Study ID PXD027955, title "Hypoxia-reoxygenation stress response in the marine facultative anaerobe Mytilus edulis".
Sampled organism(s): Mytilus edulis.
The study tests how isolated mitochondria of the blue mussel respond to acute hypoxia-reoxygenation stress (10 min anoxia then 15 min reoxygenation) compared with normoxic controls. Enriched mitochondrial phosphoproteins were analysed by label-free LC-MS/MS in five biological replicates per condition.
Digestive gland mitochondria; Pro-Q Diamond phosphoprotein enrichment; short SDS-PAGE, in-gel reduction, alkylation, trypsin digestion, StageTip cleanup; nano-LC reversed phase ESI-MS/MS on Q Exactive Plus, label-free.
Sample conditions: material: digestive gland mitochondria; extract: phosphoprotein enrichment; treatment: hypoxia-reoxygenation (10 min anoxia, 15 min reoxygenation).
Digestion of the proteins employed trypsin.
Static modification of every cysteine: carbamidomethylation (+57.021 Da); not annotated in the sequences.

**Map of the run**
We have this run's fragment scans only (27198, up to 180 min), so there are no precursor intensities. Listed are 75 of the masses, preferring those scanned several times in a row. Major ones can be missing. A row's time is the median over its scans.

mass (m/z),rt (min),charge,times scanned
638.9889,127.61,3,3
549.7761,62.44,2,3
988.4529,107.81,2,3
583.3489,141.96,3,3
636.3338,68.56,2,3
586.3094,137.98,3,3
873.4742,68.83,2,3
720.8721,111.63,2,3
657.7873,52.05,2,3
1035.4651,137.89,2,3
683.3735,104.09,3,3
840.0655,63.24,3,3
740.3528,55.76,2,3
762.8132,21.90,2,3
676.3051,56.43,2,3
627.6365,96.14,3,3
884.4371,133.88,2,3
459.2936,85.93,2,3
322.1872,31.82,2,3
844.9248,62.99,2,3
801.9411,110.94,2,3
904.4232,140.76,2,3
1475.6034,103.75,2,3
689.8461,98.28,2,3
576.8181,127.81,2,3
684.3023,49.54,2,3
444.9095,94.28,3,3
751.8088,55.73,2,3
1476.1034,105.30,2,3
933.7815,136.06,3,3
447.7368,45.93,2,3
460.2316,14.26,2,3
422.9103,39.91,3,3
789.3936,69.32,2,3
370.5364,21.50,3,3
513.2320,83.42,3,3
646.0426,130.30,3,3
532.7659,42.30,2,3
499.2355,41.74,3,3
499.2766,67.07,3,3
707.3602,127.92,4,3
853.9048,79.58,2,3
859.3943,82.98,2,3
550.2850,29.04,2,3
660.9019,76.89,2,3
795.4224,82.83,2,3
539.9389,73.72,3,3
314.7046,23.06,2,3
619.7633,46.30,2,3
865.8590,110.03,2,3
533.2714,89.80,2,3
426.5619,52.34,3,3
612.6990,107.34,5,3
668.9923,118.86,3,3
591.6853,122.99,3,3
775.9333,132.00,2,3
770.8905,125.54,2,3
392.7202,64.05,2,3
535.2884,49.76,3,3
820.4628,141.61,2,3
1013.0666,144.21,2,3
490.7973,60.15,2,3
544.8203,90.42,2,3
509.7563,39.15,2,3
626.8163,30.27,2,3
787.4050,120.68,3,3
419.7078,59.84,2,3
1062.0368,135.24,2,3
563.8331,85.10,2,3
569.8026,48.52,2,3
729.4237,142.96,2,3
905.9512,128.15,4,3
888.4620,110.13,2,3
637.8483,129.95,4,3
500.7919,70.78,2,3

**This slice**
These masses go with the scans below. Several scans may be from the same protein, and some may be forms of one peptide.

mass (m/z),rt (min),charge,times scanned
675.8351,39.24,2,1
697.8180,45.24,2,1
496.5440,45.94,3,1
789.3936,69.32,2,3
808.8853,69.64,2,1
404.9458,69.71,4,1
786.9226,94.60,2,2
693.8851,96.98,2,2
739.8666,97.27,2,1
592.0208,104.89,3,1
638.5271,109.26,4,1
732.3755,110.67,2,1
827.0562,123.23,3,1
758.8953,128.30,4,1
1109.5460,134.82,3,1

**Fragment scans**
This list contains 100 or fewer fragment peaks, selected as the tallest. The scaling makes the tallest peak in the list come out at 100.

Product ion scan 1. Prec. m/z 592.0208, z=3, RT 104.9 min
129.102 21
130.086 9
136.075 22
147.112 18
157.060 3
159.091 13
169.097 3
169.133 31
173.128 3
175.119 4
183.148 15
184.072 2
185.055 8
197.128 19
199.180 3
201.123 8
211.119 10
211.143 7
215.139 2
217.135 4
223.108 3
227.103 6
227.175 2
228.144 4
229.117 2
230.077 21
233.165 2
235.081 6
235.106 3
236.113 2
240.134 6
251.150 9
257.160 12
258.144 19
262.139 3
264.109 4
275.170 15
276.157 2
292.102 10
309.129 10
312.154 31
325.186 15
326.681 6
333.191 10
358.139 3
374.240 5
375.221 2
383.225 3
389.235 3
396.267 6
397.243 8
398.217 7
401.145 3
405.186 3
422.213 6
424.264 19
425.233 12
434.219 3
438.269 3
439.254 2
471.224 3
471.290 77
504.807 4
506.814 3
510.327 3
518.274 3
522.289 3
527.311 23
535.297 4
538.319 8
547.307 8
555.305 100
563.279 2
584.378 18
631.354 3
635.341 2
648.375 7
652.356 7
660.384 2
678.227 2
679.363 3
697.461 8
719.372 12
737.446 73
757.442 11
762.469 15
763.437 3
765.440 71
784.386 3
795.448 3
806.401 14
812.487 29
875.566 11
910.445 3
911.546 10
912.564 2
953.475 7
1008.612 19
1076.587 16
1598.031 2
Possible peptides:
1) ARPVMPLPVDILPVQK selected as M+1, probability 99%
Peak assignments: 129.10: y(1)-H2O | 130.09: y(1)-NH3 | 147.11: y(1) | 169.13: int. PV-CO | 183.15: int. PL-CO | 197.13: int. PV | 199.18: int. IL-CO | 201.12: int. DI-CO | 211.12: b(2)-NH3 | 211.14: int. PL | 227.18: int. IL | 228.14: b(2) | 229.12: int. DI | 257.16: y(2)-H2O | 258.14: y(2)-NH3 | 275.17: y(2) | 312.15: int. PVD | 325.19: int. PVQ | 326.68: b(6)++ | 374.24: y(3) | 383.23: b(7)++ | 396.27: a(4) | 424.26: b(4) | 438.27: int. LPVQ | 439.25: int. DILP | 471.29: y(4) | 504.81: y(9)++ | 522.29: int. PLPVD | 527.31: a(5) | 538.32: int. PVDIL | 555.31: b(5) | 584.38: y(5) | 635.34: b(6)-NH3 | 652.36: b(6) | 697.46: y(6) | 737.45: a(7) | 765.44: b(7) | 795.45: y(7)-NH3 | 812.49: y(7) | 911.55: y(8) | 1008.61: y(9) | 1076.59: b(10)

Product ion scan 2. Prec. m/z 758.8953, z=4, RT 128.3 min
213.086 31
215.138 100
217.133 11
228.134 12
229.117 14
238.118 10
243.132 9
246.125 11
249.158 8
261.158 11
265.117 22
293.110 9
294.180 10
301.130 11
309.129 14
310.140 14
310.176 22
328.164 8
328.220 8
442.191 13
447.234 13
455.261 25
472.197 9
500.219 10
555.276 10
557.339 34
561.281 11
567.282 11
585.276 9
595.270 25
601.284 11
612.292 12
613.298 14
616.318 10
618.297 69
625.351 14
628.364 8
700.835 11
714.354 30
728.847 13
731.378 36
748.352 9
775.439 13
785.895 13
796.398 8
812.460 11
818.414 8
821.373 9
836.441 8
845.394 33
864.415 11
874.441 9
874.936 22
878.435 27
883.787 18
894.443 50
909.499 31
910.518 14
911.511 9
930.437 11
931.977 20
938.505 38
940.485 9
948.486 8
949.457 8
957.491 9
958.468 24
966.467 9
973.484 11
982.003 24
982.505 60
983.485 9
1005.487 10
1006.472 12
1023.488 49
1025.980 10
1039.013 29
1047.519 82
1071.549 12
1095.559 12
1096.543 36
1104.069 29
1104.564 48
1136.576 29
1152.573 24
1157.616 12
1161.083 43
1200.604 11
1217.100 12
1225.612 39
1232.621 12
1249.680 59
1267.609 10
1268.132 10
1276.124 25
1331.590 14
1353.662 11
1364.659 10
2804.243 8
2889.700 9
Possible peptides:
1) TILGPTENIMTINRNDLLEYIGNHYK, probability 99%
Peak assignments: 215.14: b(2) | 228.13: int. NI | 229.12: int. DL | 243.13: int. LE | 265.12: int. EY-CO | 293.11: int. EY | 301.13: int. HY | 309.13: int. GNH | 310.18: y(2) | 328.22: b(3) | 442.19: int. PTEN | 447.23: y(3) | 500.22: int. NRND | 555.28: int. PTENI | 561.28: y(4) | 616.32: y(10)-H2O++ | 618.30: y(5) | 714.35: y(6)-NH3 | 731.38: y(6) | 874.94: y(14)++ | 894.44: y(7) | 940.49: b(17)-NH3++ | 973.48: y(16)-NH3++ | 982.00: y(16)++ | 1005.49: y(8)-H2O | 1006.47: y(8)-NH3 | 1023.49: y(8) | 1039.01: y(17)-NH3++ | 1047.52: y(17)++ | 1095.56: y(18)-NH3++ | 1104.07: y(18)++ | 1104.56: y(18)++ M+1 | 1136.58: y(9) | 1152.57: y(19)-NH3++ | 1161.08: y(19)++ | 1217.10: y(20)-NH3++ | 1225.61: y(20)++ | 1232.62: y(10)-NH3 | 1267.61: y(21)-NH3++ | 1276.12: y(21)++ | 1353.66: b(24)-NH3++ | 1364.66: y(11)

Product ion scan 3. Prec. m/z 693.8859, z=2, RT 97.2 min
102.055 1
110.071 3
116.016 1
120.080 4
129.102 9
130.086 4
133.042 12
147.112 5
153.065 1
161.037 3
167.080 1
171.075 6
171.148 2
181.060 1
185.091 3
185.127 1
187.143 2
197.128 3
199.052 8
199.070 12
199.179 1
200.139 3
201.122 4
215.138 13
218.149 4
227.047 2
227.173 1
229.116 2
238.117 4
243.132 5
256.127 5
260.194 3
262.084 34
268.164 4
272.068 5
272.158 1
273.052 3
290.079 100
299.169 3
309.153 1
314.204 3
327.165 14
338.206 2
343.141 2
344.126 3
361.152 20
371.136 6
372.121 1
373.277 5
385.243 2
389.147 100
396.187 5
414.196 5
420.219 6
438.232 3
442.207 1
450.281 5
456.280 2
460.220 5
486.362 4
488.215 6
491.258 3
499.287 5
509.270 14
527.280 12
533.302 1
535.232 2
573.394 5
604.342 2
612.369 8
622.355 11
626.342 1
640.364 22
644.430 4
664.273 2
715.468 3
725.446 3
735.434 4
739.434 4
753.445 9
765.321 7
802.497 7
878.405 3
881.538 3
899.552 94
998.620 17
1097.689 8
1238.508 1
Possible peptides:
1) CEVVPSAASLLIK, probability 99%
Peak assignments: 102.06: immonium E | 129.10: y(1)-H2O | 130.09: y(1)-NH3 | 133.04: a(1) | 147.11: y(1) | 167.08: int. PS-H2O | 185.09: int. PS | 197.13: int. VP | 199.18: int. LL-CO | 201.12: int. SL | 227.17: int. LL | 229.12: int. EV | 238.12: int. PSA-H2O | 256.13: int. PSA | 260.19: y(2) | 262.08: a(2) | 272.07: b(2)-H2O | 272.16: int. ASL | 290.08: b(2) | 314.20: y(6)-NH3++ | 327.17: int. PSAA | 361.15: a(3) | 371.14: b(3)-H2O | 373.28: y(3) | 385.24: int. ASLL | 389.15: b(3) | 414.20: int. PSAAS | 450.28: y(9)++ | 460.22: a(4) | 486.36: y(4) | 488.22: b(4) | 527.28: int. PSAASL | 573.39: y(5) | 644.43: y(6) | 715.47: y(7) | 802.50: y(8) | 881.54: y(9)-H2O | 899.55: y(9) | 998.62: y(10) | 1097.69: y(11)
Probable second peptide in the scan: ELLATIAKDNMITEDSDAK, 3+, precursor 693.35. Ions: 218.15: y(2) | 243.13: b(2) | 535.23: y(5) | 664.27: y(6) | 765.32: y(7) | 878.41: y(8) | 1238.51: y(11)

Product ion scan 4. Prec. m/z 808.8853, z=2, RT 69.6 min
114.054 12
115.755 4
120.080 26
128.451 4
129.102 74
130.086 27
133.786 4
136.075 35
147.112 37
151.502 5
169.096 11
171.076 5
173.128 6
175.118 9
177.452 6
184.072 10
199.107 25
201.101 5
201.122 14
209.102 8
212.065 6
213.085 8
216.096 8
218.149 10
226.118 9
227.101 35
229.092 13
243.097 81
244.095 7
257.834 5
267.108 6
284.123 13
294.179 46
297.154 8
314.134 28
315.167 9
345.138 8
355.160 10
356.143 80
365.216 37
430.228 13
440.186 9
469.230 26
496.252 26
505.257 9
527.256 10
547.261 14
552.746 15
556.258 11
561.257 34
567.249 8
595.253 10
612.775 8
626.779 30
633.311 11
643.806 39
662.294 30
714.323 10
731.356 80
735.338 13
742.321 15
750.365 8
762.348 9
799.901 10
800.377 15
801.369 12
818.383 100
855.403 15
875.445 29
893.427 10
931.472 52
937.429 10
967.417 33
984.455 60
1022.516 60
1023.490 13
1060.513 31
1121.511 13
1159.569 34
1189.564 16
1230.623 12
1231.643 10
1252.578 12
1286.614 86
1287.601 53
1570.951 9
Possible peptides:
1) NNGTAHFLEHMAFK, probability 99%
Peak assignments: 120.08: immonium F | 129.10: y(1)-H2O | 130.09: y(1)-NH3 | 147.11: y(1) | 201.10: a(2) | 212.07: b(2)-NH3 | 229.09: b(2) | 294.18: y(2) | 365.22: y(3) | 440.19: b(5)-H2O | 496.25: y(4) | 527.26: int. HFLE | 552.75: b(10)-NH3++ | 561.26: b(10)++ | 595.25: b(6) | 626.78: b(11)++ | 633.31: y(5) | 662.29: b(12)++ | 714.32: a(7) | 742.32: b(7) | 762.35: y(6) | 800.38: parent-NH3++ | 855.40: b(8) | 875.45: y(7) | 967.42: b(9)-NH3 | 984.46: b(9) | 1022.52: y(8) | 1121.51: b(10) | 1159.57: y(9) | 1230.62: y(10)

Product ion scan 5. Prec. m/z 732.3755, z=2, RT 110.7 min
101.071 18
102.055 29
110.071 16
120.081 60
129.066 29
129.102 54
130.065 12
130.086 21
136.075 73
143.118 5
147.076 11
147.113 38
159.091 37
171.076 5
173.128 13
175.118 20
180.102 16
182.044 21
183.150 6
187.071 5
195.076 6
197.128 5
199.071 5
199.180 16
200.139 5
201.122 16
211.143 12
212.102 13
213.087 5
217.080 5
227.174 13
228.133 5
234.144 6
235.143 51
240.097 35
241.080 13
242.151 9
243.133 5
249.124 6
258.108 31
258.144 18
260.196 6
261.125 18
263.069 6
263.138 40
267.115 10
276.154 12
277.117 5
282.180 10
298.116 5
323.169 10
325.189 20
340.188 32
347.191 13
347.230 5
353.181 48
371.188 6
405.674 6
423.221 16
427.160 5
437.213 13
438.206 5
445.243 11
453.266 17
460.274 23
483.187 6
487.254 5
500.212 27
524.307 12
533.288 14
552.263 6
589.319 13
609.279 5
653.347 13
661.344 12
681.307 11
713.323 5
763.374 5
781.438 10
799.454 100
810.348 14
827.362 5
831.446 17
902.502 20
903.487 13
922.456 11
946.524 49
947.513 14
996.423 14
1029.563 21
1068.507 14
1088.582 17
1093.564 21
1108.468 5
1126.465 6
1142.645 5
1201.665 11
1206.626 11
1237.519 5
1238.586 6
Possible peptides:
1) EQIM[Oxidation]FPLELAEK, probability 99%
Peak assignments: 101.07: immonium Q | 102.06: a(1) | 120.08: immonium F | 129.10: y(1)-H2O | 130.09: y(1)-NH3 | 147.11: y(1) | 240.10: b(2)-H2O | 241.08: b(2)-NH3 | 258.11: b(2) | 258.14: y(2)-H2O | 276.15: y(2) | 340.19: int. PLE | 347.19: y(3) | 353.18: b(3)-H2O | 371.19: b(3) | 453.27: int. PLEL | 460.27: y(4) | 487.25: int. FPLE | 500.21: b(4)-H2O | 524.31: int. PLELA | 589.32: y(5) | 653.35: int. PLELAE | 781.44: y(7)-H2O | 799.45: y(7) | 946.52: y(8) | 1029.56: y(9)-CH4SO | 1093.56: y(9) | 1142.65: y(10)-CH4SO | 1206.63: y(10)

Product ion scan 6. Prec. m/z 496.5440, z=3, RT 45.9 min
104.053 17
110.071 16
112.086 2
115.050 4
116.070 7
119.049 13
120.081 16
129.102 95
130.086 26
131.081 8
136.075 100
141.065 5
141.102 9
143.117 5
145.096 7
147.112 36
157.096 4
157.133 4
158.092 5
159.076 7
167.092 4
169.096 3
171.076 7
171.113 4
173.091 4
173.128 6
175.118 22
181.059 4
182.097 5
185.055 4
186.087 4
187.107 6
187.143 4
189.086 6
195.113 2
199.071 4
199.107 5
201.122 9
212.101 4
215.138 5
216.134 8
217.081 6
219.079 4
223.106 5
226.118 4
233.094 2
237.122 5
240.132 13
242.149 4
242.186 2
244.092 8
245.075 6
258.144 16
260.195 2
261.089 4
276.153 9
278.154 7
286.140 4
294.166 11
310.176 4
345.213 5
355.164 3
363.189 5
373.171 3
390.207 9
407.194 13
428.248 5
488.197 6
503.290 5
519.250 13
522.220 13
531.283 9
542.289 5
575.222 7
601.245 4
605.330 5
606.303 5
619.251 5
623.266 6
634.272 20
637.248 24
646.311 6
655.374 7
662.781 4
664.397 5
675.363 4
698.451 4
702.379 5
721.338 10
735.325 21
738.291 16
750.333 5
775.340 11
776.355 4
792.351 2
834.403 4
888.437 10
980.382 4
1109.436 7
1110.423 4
Possible peptides:
1) YSKEDDLDDMEK, probability 99%
Peak assignments: 104.05: immonium M | 129.10: y(1)-H2O | 130.09: y(1)-NH3 | 136.08: immonium Y | 147.11: y(1) | 223.11: a(2) | 233.09: b(2)-H2O | 258.14: y(2)-H2O | 276.15: y(2) | 373.17: int. KED | 407.19: y(3) | 488.20: int. KEDD | 522.22: y(4) | 623.27: b(5) | 637.25: y(5) | 662.78: y(11)++ | 738.29: b(6) | 750.33: y(6) | 980.38: y(8) | 1109.44: y(9)

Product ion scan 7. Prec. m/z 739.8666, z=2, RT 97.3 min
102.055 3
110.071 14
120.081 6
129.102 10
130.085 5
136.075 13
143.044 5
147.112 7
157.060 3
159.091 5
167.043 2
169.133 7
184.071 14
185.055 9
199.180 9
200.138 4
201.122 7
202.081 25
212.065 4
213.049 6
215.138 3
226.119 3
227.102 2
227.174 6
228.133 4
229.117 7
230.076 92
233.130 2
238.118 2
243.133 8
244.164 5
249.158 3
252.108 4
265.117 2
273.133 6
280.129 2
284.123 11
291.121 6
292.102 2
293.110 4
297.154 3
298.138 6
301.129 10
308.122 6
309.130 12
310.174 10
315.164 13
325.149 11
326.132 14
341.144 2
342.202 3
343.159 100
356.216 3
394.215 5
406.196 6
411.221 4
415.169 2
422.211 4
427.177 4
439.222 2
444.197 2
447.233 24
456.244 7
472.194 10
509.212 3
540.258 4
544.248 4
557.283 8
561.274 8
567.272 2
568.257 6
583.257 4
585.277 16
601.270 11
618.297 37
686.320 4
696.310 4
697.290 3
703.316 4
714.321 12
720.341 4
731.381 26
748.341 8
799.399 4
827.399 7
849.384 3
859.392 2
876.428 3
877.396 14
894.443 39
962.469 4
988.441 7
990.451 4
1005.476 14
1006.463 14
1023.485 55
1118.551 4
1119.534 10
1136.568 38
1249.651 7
Relative to scan 2, this peptide measures about 1553.83 Da lighter. The peaks in common include scan 2's y(2), y(3), y(4), y(5), y(6), y(7), y(8) and y(9).
Possible peptides:
1) NDLLEYIGNHYK, probability 99%
Peak assignments: 102.06: immonium E | 110.07: immonium H | 129.10: y(1)-H2O | 130.09: y(1)-NH3 | 136.08: immonium Y | 147.11: y(1) | 199.18: int. LL-CO | 201.12: int. DL-CO | 202.08: a(2) | 212.07: b(2)-H2O | 213.05: b(2)-NH3 | 215.14: int. LE-CO | 227.17: int. LL | 229.12: int. DL | 230.08: b(2) | 243.13: int. LE | 252.11: int. NH | 265.12: int. EY-CO | 273.13: int. HY-CO | 293.11: int. EY | 301.13: int. HY | 309.13: int. GNH | 310.17: y(2) | 315.16: a(3) | 325.15: b(3)-H2O | 326.13: b(3)-NH3 | 342.20: int. DLL | 343.16: b(3) | 356.22: int. LLE | 406.20: int. LEY | 415.17: int. NHY | 422.21: int. IGNH | 447.23: y(3) | 456.24: b(4) | 472.19: int. GNHY | 544.25: y(4)-NH3 | 561.27: y(4) | 567.27: b(5)-H2O | 568.26: b(5)-NH3 | 601.27: y(5)-NH3 | 618.30: y(5) | 731.38: y(6) | 748.34: b(6) | 894.44: y(7) | 1005.48: y(8)-H2O | 1006.46: y(8)-NH3 | 1023.49: y(8) | 1118.55: y(9)-H2O | 1119.53: y(9)-NH3 | 1136.57: y(9) | 1249.65: y(10)

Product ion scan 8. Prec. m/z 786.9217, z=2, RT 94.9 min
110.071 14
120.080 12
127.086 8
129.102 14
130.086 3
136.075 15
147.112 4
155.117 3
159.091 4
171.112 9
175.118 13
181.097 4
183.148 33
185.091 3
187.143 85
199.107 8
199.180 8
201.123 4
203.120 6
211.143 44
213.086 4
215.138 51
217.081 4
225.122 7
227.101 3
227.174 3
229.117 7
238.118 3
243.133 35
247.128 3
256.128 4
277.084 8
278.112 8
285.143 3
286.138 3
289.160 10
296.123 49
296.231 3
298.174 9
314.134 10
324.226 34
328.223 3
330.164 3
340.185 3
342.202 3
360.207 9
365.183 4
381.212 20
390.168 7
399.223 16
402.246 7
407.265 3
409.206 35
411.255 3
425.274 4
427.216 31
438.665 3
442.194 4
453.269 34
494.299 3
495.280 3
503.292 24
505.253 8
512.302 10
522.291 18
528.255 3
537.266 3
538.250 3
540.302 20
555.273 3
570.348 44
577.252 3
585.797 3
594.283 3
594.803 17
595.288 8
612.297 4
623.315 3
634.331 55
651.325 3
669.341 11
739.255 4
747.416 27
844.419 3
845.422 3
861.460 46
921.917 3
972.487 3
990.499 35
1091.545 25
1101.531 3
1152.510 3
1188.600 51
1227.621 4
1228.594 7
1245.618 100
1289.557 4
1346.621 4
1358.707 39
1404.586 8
Possible peptides:
1) TILGPTENIMTINR, probability 99%
Peak assignments: 171.11: int. LG | 175.12: y(1) | 181.10: int. PT-H2O | 187.14: a(2) | 199.11: int. PT | 199.18: int. IL-CO | 215.14: b(2) | 227.17: int. IL | 238.12: int. GPT-H2O | 256.13: int. GPT | 289.16: y(2) | 328.22: b(3) | 402.25: y(3) | 442.19: int. PTEN | 503.29: y(4) | 537.27: y(9)-H2O++ | 555.27: int. PTENI | 585.80: y(10)-H2O++ | 594.80: y(10)++ | 623.32: y(11)++ | 634.33: y(5) | 747.42: y(6) | 861.46: y(7) | 972.49: y(8)-H2O | 990.50: y(8) | 1091.55: y(9) | 1188.60: y(10) | 1227.62: y(11)-H2O | 1228.59: y(11)-NH3 | 1245.62: y(11) | 1358.71: y(12)

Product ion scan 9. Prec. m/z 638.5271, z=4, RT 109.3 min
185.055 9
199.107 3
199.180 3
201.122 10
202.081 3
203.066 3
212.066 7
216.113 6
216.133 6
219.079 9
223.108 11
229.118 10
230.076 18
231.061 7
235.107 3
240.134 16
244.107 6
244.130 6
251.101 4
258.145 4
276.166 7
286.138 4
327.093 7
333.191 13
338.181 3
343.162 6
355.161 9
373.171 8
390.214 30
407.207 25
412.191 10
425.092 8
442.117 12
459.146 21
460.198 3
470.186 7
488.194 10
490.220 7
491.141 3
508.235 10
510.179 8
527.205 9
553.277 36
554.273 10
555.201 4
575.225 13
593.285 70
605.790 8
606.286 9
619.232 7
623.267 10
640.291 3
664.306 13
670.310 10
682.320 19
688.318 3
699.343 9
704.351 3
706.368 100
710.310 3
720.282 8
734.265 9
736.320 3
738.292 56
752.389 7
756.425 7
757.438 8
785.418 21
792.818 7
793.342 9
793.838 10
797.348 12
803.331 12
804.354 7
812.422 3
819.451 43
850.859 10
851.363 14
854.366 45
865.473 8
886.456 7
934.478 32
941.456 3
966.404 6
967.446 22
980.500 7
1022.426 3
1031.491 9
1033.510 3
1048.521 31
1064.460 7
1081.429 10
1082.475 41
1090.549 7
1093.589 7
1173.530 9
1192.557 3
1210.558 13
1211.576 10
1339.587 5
Against scan 6, the neutral mass is about 1063.47 Da heavier. Recurring here: that scan's b(5) and b(6). Shifted by that mass: scan 6's y(1) to 1210.56 (y(10) here).
Possible peptides:
1) YSKEDDLDDMEKDLGDEYGWK, probability 99%
Peak assignments: 223.11: a(2) | 251.10: b(2) | 286.14: int. DLG | 333.19: y(2) | 355.16: int. KED-H2O | 373.17: int. KED | 390.21: y(3) | 488.19: int. KEDD | 491.14: int. DDME | 508.24: b(4) | 553.28: y(4) | 605.79: y(10)++ | 623.27: b(5) | 664.31: y(5)-H2O | 670.31: y(11)++ | 682.32: y(5) | 720.28: b(6)-H2O | 738.29: b(6) | 792.82: b(13)++ | 793.34: y(13)++ | 793.84: y(13)++ M+1 | 797.35: y(6) | 850.86: y(14)++ | 851.36: y(14)++ M+1 | 854.37: y(7) | 966.40: b(8) | 967.45: y(8) | 1022.43: y(17)++ | 1064.46: y(9)-H2O | 1081.43: b(9) | 1082.48: y(9) | 1192.56: y(10)-H2O | 1210.56: y(10)

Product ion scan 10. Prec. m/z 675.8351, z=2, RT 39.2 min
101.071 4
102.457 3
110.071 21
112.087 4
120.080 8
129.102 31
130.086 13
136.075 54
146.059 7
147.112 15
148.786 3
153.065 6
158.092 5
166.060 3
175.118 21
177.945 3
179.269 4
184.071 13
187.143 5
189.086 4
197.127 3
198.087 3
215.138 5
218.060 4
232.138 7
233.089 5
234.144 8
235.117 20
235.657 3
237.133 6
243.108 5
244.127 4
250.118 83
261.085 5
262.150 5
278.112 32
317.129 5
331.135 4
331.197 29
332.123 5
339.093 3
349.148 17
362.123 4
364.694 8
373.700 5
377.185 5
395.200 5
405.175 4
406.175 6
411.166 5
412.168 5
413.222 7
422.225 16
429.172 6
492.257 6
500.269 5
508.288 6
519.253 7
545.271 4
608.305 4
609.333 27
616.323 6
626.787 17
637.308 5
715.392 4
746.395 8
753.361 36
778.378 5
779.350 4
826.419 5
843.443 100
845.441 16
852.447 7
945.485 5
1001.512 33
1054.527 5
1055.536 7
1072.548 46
Possible peptides:
1) NYAGTPHTLYGR selected as M+1, probability 99%
Peak assignments: 110.07: immonium H | 112.09: immonium R-NH3 | 136.08: immonium Y | 158.09: y(1)-NH3 | 175.12: y(1) | 187.14: int. TL-CO | 197.13: int. TL-H2O | 215.14: int. TL | 232.14: y(2) | 235.12: int. PH | 250.12: a(2) | 261.09: b(2)-NH3 | 278.11: b(2) | 331.14: b(3)-H2O | 332.12: b(3)-NH3 | 349.15: b(3) | 364.69: y(6)-H2O++ | 373.70: y(6)++ | 395.20: y(3) | 406.18: b(4) | 413.22: y(7)-H2O++ | 422.23: y(7)++ | 492.26: y(9)-H2O++ | 508.29: y(4) | 609.33: y(5) | 746.40: y(6) | 826.42: y(7)-NH3 | 843.44: y(7) | 1001.51: y(9) | 1054.53: y(10)-H2O | 1055.54: y(10)-H2O M+1 | 1072.55: y(10)

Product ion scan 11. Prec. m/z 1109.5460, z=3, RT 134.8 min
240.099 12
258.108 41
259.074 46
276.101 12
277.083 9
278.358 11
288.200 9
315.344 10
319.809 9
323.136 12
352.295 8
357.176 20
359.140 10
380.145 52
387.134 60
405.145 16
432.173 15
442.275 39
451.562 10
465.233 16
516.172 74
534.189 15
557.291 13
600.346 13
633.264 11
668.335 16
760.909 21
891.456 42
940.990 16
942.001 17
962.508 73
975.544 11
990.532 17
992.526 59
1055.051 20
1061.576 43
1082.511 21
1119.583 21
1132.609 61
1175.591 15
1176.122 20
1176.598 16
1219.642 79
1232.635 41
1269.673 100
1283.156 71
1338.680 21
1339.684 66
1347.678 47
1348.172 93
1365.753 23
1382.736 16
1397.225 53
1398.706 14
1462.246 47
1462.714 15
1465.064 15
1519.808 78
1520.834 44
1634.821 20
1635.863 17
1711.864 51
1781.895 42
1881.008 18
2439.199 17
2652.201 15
Possible peptides:
1) EM[Oxidation]QEVETNLQEVVFDHLHAVAYQGTPLGR, probability 99%
Peak assignments: 240.10: int. QE-H2O | 258.11: int. QE | 259.07: b(2)-H2O | 276.10: int. M[Oxidation]Q | 277.08: b(2) | 357.18: int. QEV | 387.13: b(3)-H2O | 405.15: b(3) | 442.28: y(4) | 516.17: b(4)-H2O | 534.19: b(4) | 600.35: y(6) | 633.26: b(5) | 891.46: y(8) | 940.99: y(17)++ | 962.51: y(9) | 990.53: y(18)++ | 1055.05: y(19)++ | 1061.58: y(10) | 1132.61: y(11) | 1232.64: y(22)++ | 1269.67: y(12) | 1283.16: y(23)++ | 1338.68: y(24)-H2O++ | 1347.68: y(24)++ | 1348.17: y(24)++ M+1 | 1365.75: y(13)-NH3 | 1382.74: y(13) | 1397.23: y(25)++ | 1519.81: y(14) | 1634.82: y(15) | 1781.90: y(16) | 1881.01: y(17)

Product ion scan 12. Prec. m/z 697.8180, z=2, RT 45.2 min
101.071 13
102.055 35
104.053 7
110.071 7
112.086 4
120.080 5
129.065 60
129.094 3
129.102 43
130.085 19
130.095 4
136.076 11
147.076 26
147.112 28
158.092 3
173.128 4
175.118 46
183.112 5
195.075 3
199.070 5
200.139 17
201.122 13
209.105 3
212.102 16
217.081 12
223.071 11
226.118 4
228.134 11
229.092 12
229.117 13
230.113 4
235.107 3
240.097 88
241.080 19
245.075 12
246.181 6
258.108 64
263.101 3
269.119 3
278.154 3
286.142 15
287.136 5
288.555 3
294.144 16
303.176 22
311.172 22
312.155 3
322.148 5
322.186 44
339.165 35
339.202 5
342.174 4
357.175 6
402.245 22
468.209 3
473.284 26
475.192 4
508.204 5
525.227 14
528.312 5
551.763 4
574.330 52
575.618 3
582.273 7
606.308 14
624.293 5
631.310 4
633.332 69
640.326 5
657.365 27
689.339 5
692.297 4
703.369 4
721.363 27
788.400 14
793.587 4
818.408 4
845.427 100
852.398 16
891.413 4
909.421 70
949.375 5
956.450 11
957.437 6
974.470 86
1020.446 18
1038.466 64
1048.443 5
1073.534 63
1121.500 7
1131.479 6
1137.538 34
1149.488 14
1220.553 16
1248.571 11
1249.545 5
Possible peptides:
1) EQVEGMM[Oxidation]TAVQR, probability 90%
Peak assignments: 101.07: immonium Q | 102.06: a(1) | 104.05: immonium M | 112.09: immonium R-NH3 | 158.09: y(1)-NH3 | 175.12: y(1) | 200.14: int. QV-CO | 201.12: int. VE-CO | 228.13: int. QV | 229.12: int. VE | 230.11: a(2) | 240.10: b(2)-H2O | 241.08: b(2)-NH3 | 258.11: b(2) | 303.18: y(2) | 339.17: b(3)-H2O | 357.18: b(3) | 402.25: y(3) | 468.21: b(4)-H2O | 473.28: y(4) | 525.23: b(5)-H2O | 574.33: y(5) | 624.29: y(11)-H2O++ | 657.37: y(6)-CH4SO | 721.36: y(6) | 788.40: y(7)-CH4SO | 845.43: y(8)-CH4SO | 852.40: y(7) | 891.41: y(8)-H2O | 909.42: y(8) | 974.47: y(9)-CH4SO | 1020.45: y(9)-H2O | 1038.47: y(9) | 1073.53: y(10)-CH4SO | 1137.54: y(10) | 1248.57: y(11)-NH3

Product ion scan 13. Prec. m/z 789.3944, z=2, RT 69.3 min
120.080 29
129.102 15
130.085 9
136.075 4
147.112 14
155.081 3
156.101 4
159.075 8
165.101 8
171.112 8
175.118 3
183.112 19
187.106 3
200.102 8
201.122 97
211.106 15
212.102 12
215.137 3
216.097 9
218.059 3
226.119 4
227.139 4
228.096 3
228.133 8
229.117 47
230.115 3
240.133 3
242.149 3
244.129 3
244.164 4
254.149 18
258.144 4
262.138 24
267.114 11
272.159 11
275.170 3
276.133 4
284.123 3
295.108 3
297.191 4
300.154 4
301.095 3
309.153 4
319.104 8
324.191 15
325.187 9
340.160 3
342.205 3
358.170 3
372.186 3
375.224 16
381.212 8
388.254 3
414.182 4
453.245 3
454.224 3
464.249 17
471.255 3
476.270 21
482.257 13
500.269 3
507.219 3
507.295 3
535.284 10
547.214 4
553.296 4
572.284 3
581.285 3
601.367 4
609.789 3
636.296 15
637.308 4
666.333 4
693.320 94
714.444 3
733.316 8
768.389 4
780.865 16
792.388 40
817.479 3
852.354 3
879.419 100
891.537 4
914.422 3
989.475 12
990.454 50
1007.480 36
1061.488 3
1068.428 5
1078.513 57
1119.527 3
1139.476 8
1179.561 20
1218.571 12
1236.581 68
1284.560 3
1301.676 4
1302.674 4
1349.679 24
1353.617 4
Possible peptides:
1) EVLGTAQSVGCTIDK, probability 99%
Peak assignments: 129.10: y(1)-H2O | 130.09: y(1)-NH3 | 147.11: y(1) | 159.08: int. GT | 171.11: int. LG | 187.11: int. SV | 200.10: int. AQ | 201.12: a(2) | 211.11: b(2)-H2O | 215.14: int. TI | 216.10: int. QS | 218.06: int. GC | 229.12: b(2) | 244.13: y(2)-H2O | 254.15: int. LGT-H2O | 262.14: y(2) | 272.16: int. LGT | 301.10: int. GCT-H2O | 319.10: int. GCT | 324.19: b(3)-H2O | 342.21: b(3) | 358.17: int. GTAQ | 372.19: int. QSVG | 375.22: y(3) | 381.21: b(4)-H2O | 476.27: y(4) | 482.26: b(5)-H2O | 500.27: b(5) | 553.30: b(6)-H2O | 581.29: y(11)-H2O++ | 609.79: y(12)-H2O++ | 636.30: y(5) | 666.33: y(13)-H2O++ | 693.32: y(6) | 768.39: b(8)-H2O | 792.39: y(7) | 879.42: y(8) | 989.48: y(9)-H2O | 990.45: y(9)-NH3 | 1007.48: y(9) | 1061.49: y(10)-NH3 | 1078.51: y(10) | 1179.56: y(11) | 1218.57: y(12)-H2O | 1236.58: y(12)

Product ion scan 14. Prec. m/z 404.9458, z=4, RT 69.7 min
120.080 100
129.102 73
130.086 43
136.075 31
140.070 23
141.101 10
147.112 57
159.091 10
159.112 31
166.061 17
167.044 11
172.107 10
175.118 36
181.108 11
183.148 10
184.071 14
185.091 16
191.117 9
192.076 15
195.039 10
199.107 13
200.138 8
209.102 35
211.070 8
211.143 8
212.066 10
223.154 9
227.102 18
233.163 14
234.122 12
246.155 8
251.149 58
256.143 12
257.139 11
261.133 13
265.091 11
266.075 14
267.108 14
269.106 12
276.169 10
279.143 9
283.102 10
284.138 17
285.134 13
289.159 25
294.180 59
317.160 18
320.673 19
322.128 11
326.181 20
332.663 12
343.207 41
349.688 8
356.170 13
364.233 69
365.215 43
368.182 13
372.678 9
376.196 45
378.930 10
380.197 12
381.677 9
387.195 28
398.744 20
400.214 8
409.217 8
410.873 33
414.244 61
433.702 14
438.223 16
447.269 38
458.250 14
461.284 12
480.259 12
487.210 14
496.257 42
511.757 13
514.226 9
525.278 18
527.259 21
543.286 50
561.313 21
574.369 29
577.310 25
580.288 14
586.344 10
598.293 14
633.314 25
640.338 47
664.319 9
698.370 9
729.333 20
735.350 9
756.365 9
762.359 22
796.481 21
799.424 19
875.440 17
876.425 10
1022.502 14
Same neutral mass as scan 4, in a different charge state and at about the same time. The peaks in common include that scan's y(1), y(2), y(3), y(4), y(5), y(6), y(7) and y(8).
Possible peptides:
1) NNGTAHFLEHMAFK, probability 99%
Peak assignments: 120.08: immonium F | 129.10: y(1)-H2O | 130.09: y(1)-NH3 | 147.11: y(1) | 212.07: b(2)-NH3 | 276.17: y(2)-H2O | 294.18: y(2) | 317.16: y(5)++ | 356.17: int. AHF | 365.22: y(3) | 372.68: y(6)-H2O++ | 381.68: y(6)++ | 387.20: y(9)+++ | 410.87: y(10)+++ | 438.22: y(7)++ | 487.21: int. HMAF | 496.26: y(4) | 511.76: y(8)++ | 527.26: int. HFLE | 580.29: y(9)++ | 633.31: y(5) | 762.36: y(6) | 875.44: y(7) | 1022.50: y(8)
Probable second peptide in the scan: IHIPLPEAPAR, 3+, precursor 405.24. Ions: 175.12: y(1) | 246.16: y(2) | 251.15: b(2) | 343.21: y(3) | 364.23: b(3) | 414.24: y(4) | 461.28: b(4) | 543.29: y(5) | 574.37: b(5) | 640.34: y(6)

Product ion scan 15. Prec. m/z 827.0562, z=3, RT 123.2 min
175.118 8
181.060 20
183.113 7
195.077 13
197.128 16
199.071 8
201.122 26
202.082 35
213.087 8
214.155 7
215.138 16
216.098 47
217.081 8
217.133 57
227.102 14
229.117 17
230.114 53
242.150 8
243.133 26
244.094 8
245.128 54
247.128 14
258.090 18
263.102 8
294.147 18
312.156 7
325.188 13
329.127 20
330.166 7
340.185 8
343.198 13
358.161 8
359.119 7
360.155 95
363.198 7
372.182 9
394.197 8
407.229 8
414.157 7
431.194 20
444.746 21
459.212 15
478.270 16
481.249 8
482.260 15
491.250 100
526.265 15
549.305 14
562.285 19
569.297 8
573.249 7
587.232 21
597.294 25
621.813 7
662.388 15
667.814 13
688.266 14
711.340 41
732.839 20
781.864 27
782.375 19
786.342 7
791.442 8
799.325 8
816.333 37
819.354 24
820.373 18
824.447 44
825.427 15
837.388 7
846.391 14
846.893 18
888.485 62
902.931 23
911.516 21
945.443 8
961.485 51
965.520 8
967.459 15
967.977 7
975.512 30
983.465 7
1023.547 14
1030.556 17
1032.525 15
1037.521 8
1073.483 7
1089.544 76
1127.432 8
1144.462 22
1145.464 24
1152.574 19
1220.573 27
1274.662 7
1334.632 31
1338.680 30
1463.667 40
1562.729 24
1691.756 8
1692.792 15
Possible peptides:
1) SQTDLELEVENMGAHLNAYTSR selected as M+1, probability 99%
Peak assignments: 175.12: y(1) | 199.07: b(2)-NH3 | 216.10: b(2) | 245.13: y(2)-NH3 | 312.16: int. TDL-H2O | 330.17: int. TDL | 358.16: int. DLE | 363.20: y(3) | 414.16: b(4)-H2O | 481.25: y(8)++ | 526.27: y(4) | 597.29: y(5) | 667.81: y(12)++ | 711.34: y(6) | 781.86: y(14)++ | 819.35: b(15)-NH3++ | 837.39: y(15)-H2O++ | 846.39: y(15)++ | 846.89: y(15)++ M+1 | 902.93: y(16)++ | 961.49: y(8) | 967.46: y(17)++ | 1032.53: y(9) | 1089.54: y(10) | 1220.57: y(11) | 1334.63: y(12) | 1463.67: y(13) | 1562.73: y(14) | 1691.76: y(15)

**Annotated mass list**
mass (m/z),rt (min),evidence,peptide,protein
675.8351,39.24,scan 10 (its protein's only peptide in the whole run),NYAGTPHTLYGR selected as M+1,Transmembrane protein 53 (A0A8S3Q077) (rests on one peptide)
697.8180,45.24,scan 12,EQVEGMM[Oxidation]TAVQR,PMPCB (A0A8S3U3K4)
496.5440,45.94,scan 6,YSKEDDLDDMEK,Transmembrane 9 superfamily member (A0A8S3TRA1)
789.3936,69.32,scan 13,EVLGTAQSVGCTIDK,Large ribosomal subunit protein uL11 (A0A8S3RQP1)
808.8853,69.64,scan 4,NNGTAHFLEHMAFK,PMPCB (A0A8S3U3K4)
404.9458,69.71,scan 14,NNGTAHFLEHMAFK,PMPCB (A0A8S3U3K4)
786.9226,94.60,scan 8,TILGPTENIMTINR,PMPCB (A0A8S3U3K4)
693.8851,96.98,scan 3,CEVVPSAASLLIK,Large ribosomal subunit protein uL11 (A0A8S3RQP1)
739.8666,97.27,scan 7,NDLLEYIGNHYK,PMPCB (A0A8S3U3K4)
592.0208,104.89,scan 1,ARPVMPLPVDILPVQK selected as M+1,Small ribosomal subunit protein uS9m (A0A8S3VC88)
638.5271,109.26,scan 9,YSKEDDLDDMEKDLGDEYGWK,Transmembrane 9 superfamily member (A0A8S3TRA1)
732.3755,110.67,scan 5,EQIM[Oxidation]FPLELAEK,Small ribosomal subunit protein uS9m (A0A8S3VC88)
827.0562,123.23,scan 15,SQTDLELEVENMGAHLNAYTSR selected as M+1,PMPCB (A0A8S3U3K4)
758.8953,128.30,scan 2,TILGPTENIMTINRNDLLEYIGNHYK,PMPCB (A0A8S3U3K4)
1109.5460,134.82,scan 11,EM[Oxidation]QEVETNLQEVVFDHLHAVAYQGTPLGR,PMPCB (A0A8S3U3K4)

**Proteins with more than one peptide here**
- Scans 1 and 5: 2 peptides of Small ribosomal subunit protein uS9m (MEDL_66550, A0A8S3VC88). These scans cover residues 131-146 and 322-333 of its 407 residues.
- Scans 2, 4, 7, 8, 11, 12, 14 and 15: 7 peptides of PMPCB (MEDL_52818, A0A8S3U3K4). These scans cover residues 37-50, 56-77, 168-222 and 345-356 of its 463 residues.
- Scans 3 and 13: 2 peptides of Large ribosomal subunit protein uL11 (MEDL_23283, A0A8S3RQP1). These scans cover residues 71-83 and 131-145 of its 165 residues.
- Scans 6 and 9: 2 peptides of Transmembrane 9 superfamily member (MEDL_48624, A0A8S3TRA1). These scans cover residues 248-268 of its 582 residues.